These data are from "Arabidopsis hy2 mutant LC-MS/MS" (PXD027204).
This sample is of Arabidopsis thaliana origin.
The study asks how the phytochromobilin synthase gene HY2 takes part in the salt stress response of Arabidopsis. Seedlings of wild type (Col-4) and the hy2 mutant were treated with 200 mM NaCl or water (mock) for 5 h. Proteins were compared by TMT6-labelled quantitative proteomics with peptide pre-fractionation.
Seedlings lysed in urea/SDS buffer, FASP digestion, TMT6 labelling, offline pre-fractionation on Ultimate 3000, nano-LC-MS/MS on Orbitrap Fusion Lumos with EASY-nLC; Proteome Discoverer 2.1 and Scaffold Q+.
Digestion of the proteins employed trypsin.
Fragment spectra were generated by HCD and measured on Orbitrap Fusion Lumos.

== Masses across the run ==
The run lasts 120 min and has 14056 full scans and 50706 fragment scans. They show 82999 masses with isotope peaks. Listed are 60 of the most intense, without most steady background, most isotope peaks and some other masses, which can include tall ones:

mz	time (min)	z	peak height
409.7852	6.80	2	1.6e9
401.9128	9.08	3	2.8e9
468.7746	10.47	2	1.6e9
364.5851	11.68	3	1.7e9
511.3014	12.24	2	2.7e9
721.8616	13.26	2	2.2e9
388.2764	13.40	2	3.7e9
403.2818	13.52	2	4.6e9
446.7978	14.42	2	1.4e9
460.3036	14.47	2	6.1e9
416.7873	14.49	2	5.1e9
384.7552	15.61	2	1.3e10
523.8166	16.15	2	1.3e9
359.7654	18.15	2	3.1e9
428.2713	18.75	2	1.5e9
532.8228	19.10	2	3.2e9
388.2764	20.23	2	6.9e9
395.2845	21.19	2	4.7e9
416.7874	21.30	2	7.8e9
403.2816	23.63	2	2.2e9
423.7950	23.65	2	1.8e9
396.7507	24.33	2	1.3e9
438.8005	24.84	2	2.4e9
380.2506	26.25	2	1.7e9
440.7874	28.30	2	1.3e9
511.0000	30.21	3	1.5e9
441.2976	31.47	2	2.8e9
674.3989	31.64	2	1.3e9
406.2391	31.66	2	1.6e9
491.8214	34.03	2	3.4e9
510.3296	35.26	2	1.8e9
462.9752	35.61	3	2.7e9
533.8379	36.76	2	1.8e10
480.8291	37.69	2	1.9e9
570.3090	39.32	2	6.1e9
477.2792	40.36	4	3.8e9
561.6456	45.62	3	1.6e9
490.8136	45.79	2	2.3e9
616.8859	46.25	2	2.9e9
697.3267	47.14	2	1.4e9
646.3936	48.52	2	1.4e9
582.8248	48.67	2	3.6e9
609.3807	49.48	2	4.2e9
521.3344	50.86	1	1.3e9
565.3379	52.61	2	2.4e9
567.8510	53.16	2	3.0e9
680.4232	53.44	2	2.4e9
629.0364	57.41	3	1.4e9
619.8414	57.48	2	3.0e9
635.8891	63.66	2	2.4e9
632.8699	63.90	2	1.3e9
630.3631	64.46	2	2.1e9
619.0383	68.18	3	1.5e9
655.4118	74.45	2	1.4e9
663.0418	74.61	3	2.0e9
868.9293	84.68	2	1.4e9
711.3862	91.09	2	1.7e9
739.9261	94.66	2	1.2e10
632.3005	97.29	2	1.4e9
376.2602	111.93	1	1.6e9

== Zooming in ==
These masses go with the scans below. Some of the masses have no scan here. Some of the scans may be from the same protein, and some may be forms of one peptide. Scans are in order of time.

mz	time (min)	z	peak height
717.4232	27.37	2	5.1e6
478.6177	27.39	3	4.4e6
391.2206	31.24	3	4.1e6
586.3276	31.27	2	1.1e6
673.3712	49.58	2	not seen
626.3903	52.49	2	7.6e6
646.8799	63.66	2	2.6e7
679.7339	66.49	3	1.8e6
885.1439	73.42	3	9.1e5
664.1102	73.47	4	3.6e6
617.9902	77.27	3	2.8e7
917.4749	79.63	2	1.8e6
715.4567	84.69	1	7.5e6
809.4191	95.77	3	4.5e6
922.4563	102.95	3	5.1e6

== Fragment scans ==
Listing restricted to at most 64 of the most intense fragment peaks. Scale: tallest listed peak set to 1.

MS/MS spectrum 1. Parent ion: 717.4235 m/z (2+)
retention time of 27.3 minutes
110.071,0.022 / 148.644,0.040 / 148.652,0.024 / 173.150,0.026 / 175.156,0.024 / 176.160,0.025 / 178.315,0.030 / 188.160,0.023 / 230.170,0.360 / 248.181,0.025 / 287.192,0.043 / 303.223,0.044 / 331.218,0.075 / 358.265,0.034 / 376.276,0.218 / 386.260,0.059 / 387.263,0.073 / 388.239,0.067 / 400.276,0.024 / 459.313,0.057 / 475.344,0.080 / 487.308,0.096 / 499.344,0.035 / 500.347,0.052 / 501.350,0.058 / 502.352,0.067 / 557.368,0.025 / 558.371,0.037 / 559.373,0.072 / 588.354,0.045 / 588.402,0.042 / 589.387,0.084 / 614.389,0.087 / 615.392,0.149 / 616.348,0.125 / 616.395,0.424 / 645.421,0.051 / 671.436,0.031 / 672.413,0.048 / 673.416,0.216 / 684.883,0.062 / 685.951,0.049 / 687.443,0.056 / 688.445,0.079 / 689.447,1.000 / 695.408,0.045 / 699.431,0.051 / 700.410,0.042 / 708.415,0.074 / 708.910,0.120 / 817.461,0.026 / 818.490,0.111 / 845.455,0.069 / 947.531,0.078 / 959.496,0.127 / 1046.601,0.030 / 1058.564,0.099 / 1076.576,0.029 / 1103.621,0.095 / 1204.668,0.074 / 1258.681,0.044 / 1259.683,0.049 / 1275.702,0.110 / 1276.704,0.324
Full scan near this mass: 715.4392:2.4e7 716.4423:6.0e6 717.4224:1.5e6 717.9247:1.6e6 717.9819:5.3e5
Assigned peaks:
376.276,y1
475.344,y2
589.387,y3
818.490,y5
947.531,y6
1046.601,y7
1103.621,y8
331.218,b1
388.239,b2
487.308,b3
616.348,b4
845.455,b6
959.496,b7
1058.564,b8
358.265,y1-H2O
699.431,y4-H2O
700.410,y4-NH3
303.223,a1
459.313,a3
588.354,a4
817.461,a6
708.415,precursor-H2O 2+
708.910,precursor-NH3 2+
230.170,intact tag
Best match: (tmt)-TGVETQNVK(tmt)
Conf.: 99%

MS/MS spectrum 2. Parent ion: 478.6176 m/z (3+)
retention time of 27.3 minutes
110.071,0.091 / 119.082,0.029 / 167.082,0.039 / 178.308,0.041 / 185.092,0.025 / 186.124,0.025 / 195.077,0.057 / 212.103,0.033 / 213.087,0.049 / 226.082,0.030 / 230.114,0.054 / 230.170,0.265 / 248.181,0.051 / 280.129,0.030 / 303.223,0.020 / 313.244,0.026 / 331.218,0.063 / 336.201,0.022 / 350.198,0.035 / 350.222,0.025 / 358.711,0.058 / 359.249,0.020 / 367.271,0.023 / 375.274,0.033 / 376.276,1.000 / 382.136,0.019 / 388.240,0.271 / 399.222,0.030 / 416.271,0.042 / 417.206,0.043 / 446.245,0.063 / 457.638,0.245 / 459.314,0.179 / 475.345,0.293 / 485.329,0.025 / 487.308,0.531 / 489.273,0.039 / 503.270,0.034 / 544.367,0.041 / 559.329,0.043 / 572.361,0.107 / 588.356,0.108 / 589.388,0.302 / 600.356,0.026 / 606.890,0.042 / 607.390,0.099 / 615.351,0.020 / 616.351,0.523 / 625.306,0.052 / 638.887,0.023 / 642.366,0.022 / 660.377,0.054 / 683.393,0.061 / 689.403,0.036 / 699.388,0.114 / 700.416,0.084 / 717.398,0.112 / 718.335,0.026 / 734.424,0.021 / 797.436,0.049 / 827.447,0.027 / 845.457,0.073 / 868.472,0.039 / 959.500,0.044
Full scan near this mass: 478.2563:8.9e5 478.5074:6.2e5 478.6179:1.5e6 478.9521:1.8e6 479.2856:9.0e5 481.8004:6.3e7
Same neutral mass as scan 1, in a different charge state and at about the same time. Recurring here: that scan's b2, b3, b4, b6, b7, y1, y2 and y3.
Assigned peaks:
376.276,y1
475.345,y2
589.388,y3
331.218,b1
388.240,b2
487.308,b3
616.351,b4
717.398,b5
845.457,b6
959.500,b7
359.249,y1-NH3
572.361,y3-NH3
700.416,y4-NH3
699.388,b5-H2O
827.447,b6-H2O
303.223,a1
459.314,a3
588.356,a4
689.403,a5
212.103,internal-TQ-H2O
230.114,internal-TQ
230.170,intact tag
Best match: (tmt)-TGVETQNVK(tmt)
Conf.: 99%
Further peaks fit a co-eluting peptide: (tmt)-SELTHAHEDADVK(tmt) (4+), giving b2 446.245, b3 559.329, b4 660.377, b5 797.436, b6 868.472

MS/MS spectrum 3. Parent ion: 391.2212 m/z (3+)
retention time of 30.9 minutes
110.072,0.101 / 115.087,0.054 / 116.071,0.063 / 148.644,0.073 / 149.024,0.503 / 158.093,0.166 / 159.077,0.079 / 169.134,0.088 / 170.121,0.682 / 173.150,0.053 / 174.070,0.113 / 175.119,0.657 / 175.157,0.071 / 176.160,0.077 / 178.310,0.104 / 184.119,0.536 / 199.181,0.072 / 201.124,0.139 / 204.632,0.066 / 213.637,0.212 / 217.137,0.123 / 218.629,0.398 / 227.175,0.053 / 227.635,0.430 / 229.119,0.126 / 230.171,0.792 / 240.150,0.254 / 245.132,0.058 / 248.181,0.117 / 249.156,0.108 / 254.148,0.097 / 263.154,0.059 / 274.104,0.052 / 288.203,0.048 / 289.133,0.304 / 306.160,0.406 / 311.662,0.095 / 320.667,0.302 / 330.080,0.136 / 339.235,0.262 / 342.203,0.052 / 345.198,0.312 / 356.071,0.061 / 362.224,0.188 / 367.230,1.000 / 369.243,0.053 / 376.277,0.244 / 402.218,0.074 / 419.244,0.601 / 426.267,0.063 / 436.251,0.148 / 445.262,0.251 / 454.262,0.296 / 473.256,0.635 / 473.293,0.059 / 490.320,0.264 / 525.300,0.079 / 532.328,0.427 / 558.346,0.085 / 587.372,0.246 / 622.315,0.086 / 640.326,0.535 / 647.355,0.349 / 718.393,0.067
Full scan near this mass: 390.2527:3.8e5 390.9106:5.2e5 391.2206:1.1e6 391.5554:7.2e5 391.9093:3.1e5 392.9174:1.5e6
Assigned peaks:
175.119,y1
306.160,y2
419.244,y3
532.328,y4
647.355,y5
718.393,y6
367.230,b1
184.119,b1 2+
454.262,b2
227.635,b2 2+
525.300,b3
263.154,b3 2+
640.326,b4
320.667,b4 2+
158.093,y1-NH3
289.133,y2-NH3
402.218,y3-NH3
436.251,b2-H2O
218.629,b2-H2O 2+
254.148,b3-H2O 2+
622.315,b4-H2O
311.662,b4-H2O 2+
339.235,a1
426.267,a2
159.077,internal-SA
199.181,internal-LL-CO
201.124,internal-DL-CO
217.137,internal-LM-CO
227.175,internal-LL
229.119,internal-DL
245.132,internal-LM
274.104,internal-SAD
342.203,internal-DLL
110.072,Imm-H
230.171,intact tag
Best match: (tmt)-HSADLLMR
Conf.: 99%

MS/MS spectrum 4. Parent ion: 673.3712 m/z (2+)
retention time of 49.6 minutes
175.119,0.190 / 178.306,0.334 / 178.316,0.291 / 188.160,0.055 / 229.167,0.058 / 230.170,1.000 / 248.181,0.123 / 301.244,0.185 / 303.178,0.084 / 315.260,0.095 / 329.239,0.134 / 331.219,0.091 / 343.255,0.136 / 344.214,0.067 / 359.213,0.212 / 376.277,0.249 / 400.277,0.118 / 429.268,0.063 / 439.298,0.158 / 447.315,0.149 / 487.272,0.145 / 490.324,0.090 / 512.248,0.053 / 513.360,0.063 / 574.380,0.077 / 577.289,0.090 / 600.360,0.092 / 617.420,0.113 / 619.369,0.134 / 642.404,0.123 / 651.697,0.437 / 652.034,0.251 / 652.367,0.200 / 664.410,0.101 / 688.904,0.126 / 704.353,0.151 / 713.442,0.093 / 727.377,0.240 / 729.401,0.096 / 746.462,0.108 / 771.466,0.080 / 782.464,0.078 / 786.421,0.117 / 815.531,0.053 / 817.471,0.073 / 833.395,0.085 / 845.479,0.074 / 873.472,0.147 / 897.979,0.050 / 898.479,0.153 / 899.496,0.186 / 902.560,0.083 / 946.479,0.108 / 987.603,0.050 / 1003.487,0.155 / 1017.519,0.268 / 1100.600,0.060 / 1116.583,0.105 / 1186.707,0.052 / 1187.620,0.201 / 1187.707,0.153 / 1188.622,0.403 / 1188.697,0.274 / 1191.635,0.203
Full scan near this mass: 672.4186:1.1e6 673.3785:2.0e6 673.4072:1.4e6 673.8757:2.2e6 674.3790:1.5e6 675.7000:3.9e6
Assigned peaks:
175.119,y1
303.178,y3
727.377,y7
1003.487,y9
343.255,b1
490.324,b2
619.369,b3
817.471,b5
1100.600,b8
512.248,y5-NH3
315.260,a1
230.170,intact tag
Best match: (tmt)-IFEPTPEGAR
Conf.: 90%
Further peaks fit a co-eluting peptide: (tmt)-VALEAC(cam)VQAR (2+), giving b2 400.277, b3 513.360, b4 642.404, y6 704.353, b5 713.442, y7 833.395, b6 873.472, y8 946.479, y9 1017.519

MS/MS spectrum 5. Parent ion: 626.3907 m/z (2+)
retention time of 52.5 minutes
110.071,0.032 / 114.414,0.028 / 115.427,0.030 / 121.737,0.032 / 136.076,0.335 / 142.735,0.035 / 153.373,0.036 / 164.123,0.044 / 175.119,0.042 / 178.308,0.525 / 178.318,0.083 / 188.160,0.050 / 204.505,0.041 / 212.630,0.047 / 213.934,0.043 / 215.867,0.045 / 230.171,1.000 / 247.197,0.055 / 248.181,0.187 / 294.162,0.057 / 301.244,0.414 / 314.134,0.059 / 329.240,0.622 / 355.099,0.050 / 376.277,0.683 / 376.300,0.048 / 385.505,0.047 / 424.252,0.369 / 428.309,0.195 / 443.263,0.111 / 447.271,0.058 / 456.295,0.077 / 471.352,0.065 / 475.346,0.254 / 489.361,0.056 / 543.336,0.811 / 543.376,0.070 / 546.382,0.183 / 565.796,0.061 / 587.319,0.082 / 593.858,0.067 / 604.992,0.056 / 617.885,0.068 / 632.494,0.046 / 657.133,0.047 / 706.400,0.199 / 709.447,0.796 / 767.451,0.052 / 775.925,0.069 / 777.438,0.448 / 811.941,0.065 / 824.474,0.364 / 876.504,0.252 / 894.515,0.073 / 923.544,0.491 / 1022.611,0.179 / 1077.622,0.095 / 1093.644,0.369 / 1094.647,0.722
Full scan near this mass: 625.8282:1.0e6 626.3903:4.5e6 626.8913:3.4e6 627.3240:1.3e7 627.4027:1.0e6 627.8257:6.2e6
Assigned peaks:
376.277,y1
475.346,y2
546.382,y3
709.447,y4
824.474,y5
923.544,y6
329.240,b1
428.309,b2
543.336,b3
706.400,b4
777.438,b5
876.504,b6
301.244,a1
136.076,Imm-Y
230.171,intact tag
Best match: (tmt)-VVDYAVK(tmt)
Conf.: 99%

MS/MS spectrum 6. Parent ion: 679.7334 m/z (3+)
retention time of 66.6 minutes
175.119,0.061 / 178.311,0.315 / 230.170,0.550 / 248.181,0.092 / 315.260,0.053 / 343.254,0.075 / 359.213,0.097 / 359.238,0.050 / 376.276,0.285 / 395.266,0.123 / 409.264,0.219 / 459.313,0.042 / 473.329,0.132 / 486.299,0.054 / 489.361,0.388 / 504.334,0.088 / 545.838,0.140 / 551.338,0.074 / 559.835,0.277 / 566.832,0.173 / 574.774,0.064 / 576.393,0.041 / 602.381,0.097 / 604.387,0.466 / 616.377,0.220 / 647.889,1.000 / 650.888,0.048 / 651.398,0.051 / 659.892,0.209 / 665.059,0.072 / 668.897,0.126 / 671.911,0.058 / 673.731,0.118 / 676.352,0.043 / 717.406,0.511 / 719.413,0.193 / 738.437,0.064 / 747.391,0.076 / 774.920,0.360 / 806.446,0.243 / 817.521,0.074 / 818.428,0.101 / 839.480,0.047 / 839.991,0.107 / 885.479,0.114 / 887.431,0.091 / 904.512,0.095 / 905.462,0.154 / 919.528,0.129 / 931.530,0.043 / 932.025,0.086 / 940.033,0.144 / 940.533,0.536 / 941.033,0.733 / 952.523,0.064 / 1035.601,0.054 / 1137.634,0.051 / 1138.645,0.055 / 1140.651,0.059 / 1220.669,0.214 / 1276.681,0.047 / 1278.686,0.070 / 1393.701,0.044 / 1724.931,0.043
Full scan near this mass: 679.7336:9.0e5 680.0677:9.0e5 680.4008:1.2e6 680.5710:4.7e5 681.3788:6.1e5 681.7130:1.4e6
Assigned peaks:
376.276,y1
489.361,y2
604.387,y3
719.413,y4
806.446,y5
919.528,y6
1220.669,y9
839.991,y11 2+
359.213,b1
817.521,b3
409.264,b3 2+
486.299,b5 2+
559.835,b6 2+
616.377,b7 2+
659.892,b8 2+
717.406,b9 2+
774.920,b10 2+
650.888,b8-H2O 2+
673.731,precursor-H2O 3+
459.313,internal-TK(tmt)
230.170,intact tag
Best match: (tmt)-ETK(tmt)PGFLSN(deam)DLK(tmt)
Conf.: 99%

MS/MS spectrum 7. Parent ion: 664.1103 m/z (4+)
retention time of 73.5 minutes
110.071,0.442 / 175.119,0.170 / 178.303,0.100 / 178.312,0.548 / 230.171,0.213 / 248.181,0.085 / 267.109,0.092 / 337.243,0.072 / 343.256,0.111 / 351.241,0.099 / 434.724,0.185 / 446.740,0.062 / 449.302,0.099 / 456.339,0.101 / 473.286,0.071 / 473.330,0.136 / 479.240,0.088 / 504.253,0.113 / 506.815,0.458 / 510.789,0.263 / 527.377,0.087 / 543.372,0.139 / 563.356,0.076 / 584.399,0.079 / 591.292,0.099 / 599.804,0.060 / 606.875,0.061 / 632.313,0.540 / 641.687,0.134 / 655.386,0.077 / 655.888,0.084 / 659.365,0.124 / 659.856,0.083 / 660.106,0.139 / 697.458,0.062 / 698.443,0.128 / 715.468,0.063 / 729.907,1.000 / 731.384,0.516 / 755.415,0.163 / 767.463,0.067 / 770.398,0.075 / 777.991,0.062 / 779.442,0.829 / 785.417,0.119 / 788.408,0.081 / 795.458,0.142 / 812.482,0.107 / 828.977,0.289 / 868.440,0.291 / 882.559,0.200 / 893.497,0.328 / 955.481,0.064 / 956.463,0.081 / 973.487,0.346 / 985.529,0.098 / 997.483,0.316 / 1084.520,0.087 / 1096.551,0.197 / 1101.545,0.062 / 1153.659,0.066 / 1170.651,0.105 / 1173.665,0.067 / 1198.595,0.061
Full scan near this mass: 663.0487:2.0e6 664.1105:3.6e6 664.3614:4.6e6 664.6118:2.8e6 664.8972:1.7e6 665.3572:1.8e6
Assigned peaks:
175.119,y1
504.253,y4
632.313,y5
731.384,y6
868.440,y7
434.724,y7 2+
997.483,y8
1096.551,y9
351.241,b2 2+
449.302,b4 2+
506.815,b5 2+
563.356,b6 2+
606.875,b7 2+
729.907,b9 2+
779.442,b10 2+
828.977,b11 2+
893.497,b12 2+
641.687,b13 3+
655.386,b8-H2O 2+
659.856,precursor-NH3 4+
267.109,internal-EH
110.071,Imm-H
230.171,intact tag
655.888,b8-H2O 2+ iso1
660.106,precursor-NH3 4+ iso1
Best match: (tmt)-NK(tmt)PVDLSDMVVEHVQQNSR
Conf.: 99%

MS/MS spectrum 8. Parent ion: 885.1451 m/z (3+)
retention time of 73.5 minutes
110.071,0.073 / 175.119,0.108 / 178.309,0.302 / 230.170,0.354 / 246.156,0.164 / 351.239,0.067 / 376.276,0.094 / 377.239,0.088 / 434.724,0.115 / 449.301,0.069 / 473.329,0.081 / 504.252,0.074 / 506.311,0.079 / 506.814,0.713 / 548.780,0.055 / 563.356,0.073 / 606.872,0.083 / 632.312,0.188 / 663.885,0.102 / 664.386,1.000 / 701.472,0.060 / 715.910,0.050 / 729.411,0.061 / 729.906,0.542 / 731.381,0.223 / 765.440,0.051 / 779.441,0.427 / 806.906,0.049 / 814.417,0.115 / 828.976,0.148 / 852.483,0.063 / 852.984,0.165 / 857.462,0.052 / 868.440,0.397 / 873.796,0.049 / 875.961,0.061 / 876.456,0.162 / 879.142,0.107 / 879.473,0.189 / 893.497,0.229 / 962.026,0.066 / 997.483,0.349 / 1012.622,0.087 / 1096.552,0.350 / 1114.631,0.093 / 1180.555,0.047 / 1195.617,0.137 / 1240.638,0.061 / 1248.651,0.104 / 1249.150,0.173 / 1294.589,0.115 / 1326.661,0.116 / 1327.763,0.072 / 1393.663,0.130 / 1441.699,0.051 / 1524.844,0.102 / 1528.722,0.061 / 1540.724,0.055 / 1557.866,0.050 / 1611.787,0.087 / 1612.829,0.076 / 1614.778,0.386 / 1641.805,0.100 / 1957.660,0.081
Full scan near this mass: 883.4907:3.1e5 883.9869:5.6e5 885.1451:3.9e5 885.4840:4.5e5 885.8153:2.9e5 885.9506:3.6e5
Same neutral mass as scan 7, at another charge and at about the same time. Shared peaks include that scan's y1, y4, y5, y6, y7, y7 2+, y8 and y9.
Assigned peaks:
175.119,y1
504.252,y4
632.312,y5
731.381,y6
868.440,y7
434.724,y7 2+
997.483,y8
1096.552,y9
548.780,y9 2+
1195.617,y10
1326.661,y11
1441.699,y12
1528.722,y13
1641.805,y14
701.472,b2
351.239,b2 2+
449.301,b4 2+
1012.622,b5
506.814,b5 2+
563.356,b6 2+
606.872,b7 2+
1327.763,b8
664.386,b8 2+
729.906,b9 2+
1557.866,b10
779.441,b10 2+
828.976,b11 2+
893.497,b12 2+
962.026,b13 2+
879.142,precursor-H2O 3+
879.473,precursor-NH3 3+
110.071,Imm-H
230.170,intact tag
Best match: (tmt)-NK(tmt)PVDLSDMVVEHVQQNSR
Conf.: 99%

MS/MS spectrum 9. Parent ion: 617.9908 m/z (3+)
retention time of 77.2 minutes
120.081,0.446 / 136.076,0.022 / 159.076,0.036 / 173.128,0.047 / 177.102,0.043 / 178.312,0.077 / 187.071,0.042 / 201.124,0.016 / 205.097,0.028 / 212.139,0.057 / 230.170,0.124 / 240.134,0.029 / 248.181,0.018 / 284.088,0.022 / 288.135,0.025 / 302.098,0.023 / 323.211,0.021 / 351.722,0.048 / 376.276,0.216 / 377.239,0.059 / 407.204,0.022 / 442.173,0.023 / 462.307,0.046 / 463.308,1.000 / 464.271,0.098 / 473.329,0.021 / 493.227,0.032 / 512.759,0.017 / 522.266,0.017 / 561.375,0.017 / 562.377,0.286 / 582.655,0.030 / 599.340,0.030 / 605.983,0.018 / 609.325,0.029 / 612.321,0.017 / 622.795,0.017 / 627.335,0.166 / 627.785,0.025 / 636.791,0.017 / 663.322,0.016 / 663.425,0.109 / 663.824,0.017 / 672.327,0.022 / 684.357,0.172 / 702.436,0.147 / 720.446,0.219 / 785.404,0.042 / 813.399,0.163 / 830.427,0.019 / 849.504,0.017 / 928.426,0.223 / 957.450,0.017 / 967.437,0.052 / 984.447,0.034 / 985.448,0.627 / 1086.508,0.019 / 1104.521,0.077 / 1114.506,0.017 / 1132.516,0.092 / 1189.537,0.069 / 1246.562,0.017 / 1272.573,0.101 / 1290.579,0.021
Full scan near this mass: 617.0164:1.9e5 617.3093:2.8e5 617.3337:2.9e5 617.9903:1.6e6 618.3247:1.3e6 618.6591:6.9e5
Assigned peaks:
376.276,y1
463.308,y2
562.377,y3
663.425,y4
720.446,y5
377.239,b1
464.271,b2
627.335,b3
684.357,b4
813.399,b5
928.426,b6
985.448,b7
1132.516,b8
1189.537,b9
1290.579,b10
323.211,y4-H2O 2+
702.436,y5-H2O
351.722,y5-H2O 2+
849.504,y6-H2O
609.325,b3-H2O
967.437,b7-H2O
1114.506,b8-H2O
1272.573,b10-H2O
599.340,a3
785.404,a5
957.450,a7
1104.521,a8
612.321,precursor-NH3 3+
159.076,internal-GT
173.128,internal-TV-CO
177.102,internal-GF-CO
187.071,internal-GE
201.124,internal-TV
205.097,internal-GF
284.088,internal-GED-H2O
302.098,internal-GED
120.081,Imm-F
136.076,Imm-Y
230.170,intact tag
Best match: (tmt)-FSYGEDGFGTVSK(tmt)
Conf.: 99%

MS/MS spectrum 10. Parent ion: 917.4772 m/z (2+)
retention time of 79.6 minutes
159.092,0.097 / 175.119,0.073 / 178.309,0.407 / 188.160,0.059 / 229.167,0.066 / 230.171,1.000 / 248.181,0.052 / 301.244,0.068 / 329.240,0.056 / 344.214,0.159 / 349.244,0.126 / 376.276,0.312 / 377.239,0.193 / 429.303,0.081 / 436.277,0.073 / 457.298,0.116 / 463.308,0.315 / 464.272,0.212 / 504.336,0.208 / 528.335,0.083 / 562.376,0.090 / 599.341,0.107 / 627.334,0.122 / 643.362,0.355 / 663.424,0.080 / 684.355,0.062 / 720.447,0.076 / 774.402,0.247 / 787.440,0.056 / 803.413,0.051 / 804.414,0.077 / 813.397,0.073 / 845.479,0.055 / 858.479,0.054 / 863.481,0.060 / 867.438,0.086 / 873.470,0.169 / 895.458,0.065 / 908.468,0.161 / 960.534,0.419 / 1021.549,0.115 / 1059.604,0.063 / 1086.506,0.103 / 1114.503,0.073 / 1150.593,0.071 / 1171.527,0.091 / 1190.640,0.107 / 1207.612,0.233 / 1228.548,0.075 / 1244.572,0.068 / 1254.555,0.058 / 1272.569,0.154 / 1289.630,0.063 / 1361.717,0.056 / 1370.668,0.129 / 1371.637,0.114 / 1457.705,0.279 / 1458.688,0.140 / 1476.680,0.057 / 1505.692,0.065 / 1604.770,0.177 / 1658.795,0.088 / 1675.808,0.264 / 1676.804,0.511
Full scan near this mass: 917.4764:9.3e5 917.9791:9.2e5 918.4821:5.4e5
Against scan 9, this peptide measures about 18.01 Da lighter. Recurring here: that scan's b3, b4, b5, y1, y2, y3, y4 and y5. Shifted by that mass: scan 9's b8 to 1114.503, b9 to 1171.527, b10 to 1272.569.
Assigned peaks:
376.276,y1
463.308,y2
562.376,y3
663.424,y4
720.447,y5
1021.549,y8
1150.593,y9
1207.612,y10
1370.668,y11
1457.705,y12
377.239,b1
464.272,b2
627.334,b3
684.355,b4
813.397,b5
1114.503,b8
1171.527,b9
1272.569,b10
1371.637,b11
1458.688,b12
1254.555,b10-H2O
349.244,a1
436.277,a2
599.341,a3
1086.506,a8
1244.572,a10
908.468,precursor-H2O 2+
230.171,intact tag
Best match: (tmt)-FSYGED(-h2o)GFGTVSK(tmt)
Conf.: 85%

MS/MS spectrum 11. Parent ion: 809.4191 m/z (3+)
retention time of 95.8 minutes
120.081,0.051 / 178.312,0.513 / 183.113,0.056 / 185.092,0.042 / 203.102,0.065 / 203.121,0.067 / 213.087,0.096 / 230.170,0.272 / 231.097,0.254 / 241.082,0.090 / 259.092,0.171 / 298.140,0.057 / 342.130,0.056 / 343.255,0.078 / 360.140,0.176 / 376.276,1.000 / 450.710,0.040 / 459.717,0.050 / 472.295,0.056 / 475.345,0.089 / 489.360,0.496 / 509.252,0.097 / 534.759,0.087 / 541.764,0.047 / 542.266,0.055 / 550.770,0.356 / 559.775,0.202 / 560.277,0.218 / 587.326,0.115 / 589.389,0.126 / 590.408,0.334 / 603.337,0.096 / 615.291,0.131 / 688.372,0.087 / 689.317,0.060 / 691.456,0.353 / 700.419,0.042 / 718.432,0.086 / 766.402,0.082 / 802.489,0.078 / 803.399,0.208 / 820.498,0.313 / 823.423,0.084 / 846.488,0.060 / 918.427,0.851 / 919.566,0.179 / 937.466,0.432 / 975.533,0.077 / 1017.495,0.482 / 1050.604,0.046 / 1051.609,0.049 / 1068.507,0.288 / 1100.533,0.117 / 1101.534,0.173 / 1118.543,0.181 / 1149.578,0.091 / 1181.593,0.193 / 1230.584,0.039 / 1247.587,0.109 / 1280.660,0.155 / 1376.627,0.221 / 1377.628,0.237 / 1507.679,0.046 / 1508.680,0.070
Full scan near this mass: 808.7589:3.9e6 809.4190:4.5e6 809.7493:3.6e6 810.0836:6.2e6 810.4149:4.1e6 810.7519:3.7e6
Assigned peaks:
376.276,y1
489.360,y2
590.408,y3
691.456,y4
820.498,y5
919.566,y6
1050.604,y7
343.255,b1
472.295,b2
587.326,b3
688.372,b4
803.399,b5
918.427,b6
1017.495,b7
1118.543,b8
1247.587,b9
1376.627,b10
1507.679,b11
802.489,y5-H2O
1100.533,b8-H2O
185.092,internal-TT-H2O
203.102,internal-TT
213.087,internal-TE-H2O
231.097,internal-TE
241.082,internal-EE-H2O
259.092,internal-EE
342.130,internal-TEE-H2O
360.140,internal-TEE
230.170,intact tag
1051.609,y7 iso1
1377.628,b10 iso1
1508.680,b11 iso1
Best match: (tmt)-IEDTDDVTEEMVETTLK(tmt)
Conf.: 99%

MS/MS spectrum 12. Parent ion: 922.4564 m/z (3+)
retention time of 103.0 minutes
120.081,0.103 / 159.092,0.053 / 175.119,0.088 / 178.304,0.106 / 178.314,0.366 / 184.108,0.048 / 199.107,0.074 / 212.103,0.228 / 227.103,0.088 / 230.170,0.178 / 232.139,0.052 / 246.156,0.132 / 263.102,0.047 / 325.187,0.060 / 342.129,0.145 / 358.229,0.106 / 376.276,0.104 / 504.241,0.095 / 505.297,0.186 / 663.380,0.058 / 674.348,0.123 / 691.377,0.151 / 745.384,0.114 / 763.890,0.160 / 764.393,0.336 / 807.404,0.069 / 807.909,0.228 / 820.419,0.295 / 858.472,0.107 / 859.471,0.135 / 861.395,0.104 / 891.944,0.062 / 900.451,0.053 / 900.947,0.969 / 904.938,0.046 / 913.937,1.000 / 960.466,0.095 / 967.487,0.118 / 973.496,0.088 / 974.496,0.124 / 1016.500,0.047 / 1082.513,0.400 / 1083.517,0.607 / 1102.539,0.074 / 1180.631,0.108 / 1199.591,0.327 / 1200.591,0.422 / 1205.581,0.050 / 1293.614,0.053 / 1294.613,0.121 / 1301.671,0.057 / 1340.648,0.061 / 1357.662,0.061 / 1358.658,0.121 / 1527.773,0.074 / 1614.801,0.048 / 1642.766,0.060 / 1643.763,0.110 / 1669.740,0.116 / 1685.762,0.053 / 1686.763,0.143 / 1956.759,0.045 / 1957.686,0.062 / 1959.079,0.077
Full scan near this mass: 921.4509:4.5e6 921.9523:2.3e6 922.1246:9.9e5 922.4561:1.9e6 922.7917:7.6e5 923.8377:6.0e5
Assigned peaks:
175.119,y1
246.156,y2
504.241,y4
674.348,y6
745.384,y7
858.472,y8
973.496,y9
1102.539,y10
1199.591,y11
1357.662,y13
358.229,b1
505.297,b2
691.377,b3
820.419,b4
967.487,b5
1082.513,b6
1293.614,b8
663.380,a3
325.187,internal-PNL
342.129,internal-PED
120.081,Imm-F
159.092,Imm-W
230.170,intact tag
859.471,y8 iso1
974.496,y9 iso1
1083.517,b6 iso1
1200.591,y11 iso1
1294.613,b8 iso1
1358.658,y13 iso1
Best match: (tmt)-QFWEFDPNLGTPEDLAAVEEAR with an M+2 precursor
Conf.: 98%

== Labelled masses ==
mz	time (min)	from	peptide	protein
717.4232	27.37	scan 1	(tmt)-TGVETQNVK(tmt)	ETFB
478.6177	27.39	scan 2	(tmt)-TGVETQNVK(tmt)	ETFB
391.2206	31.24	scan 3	(tmt)-HSADLLMR	CAS1
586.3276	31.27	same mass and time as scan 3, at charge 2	(tmt)-HSADLLMR	CAS1
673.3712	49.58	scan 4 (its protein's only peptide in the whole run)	(tmt)-IFEPTPEGAR	MEE29 (or a close relative) (rests on one peptide)
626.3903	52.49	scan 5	(tmt)-VVDYAVK(tmt)	ETFB
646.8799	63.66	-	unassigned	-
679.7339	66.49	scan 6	(tmt)-ETK(tmt)PGFLSN(deam)DLK(tmt)	Proline-rich spliceosome-associated (PSP) family protein (A0A1P8B4Y6)
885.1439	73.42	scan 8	(tmt)-NK(tmt)PVDLSDMVVEHVQQNSR	Proline-rich spliceosome-associated (PSP) family protein (A0A1P8B4Y6)
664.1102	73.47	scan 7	(tmt)-NK(tmt)PVDLSDMVVEHVQQNSR	Proline-rich spliceosome-associated (PSP) family protein (A0A1P8B4Y6)
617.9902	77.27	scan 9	(tmt)-FSYGEDGFGTVSK(tmt)	BCAT5
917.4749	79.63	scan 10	(tmt)-FSYGED(-h2o)GFGTVSK(tmt)	BCAT5
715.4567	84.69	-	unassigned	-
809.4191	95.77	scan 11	(tmt)-IEDTDDVTEEMVETTLK(tmt)	CAS1
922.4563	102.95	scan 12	(tmt)-QFWEFDPNLGTPEDLAAVEEAR with an M+2 precursor	CAS1

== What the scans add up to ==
- Scans 1, 2 and 5: 2 peptides of Electron transfer flavoprotein subunit beta, mitochondrial (ETFB, Q9LSW8). These scans cover residues 10-16 and 24-32 of its 251 residues.
- Scans 3, 11 and 12: 3 peptides of Cycloartenol synthase (CAS1, P38605). These scans cover residues 24-45, 57-64 and 82-98 of its 759 residues.
- Scans 6, 7 and 8: 2 peptides of Proline-rich spliceosome-associated (PSP) family protein (At4g21660, A0A1P8B4Y6). These scans cover residues 400-411 and 643-661 of its 678 residues.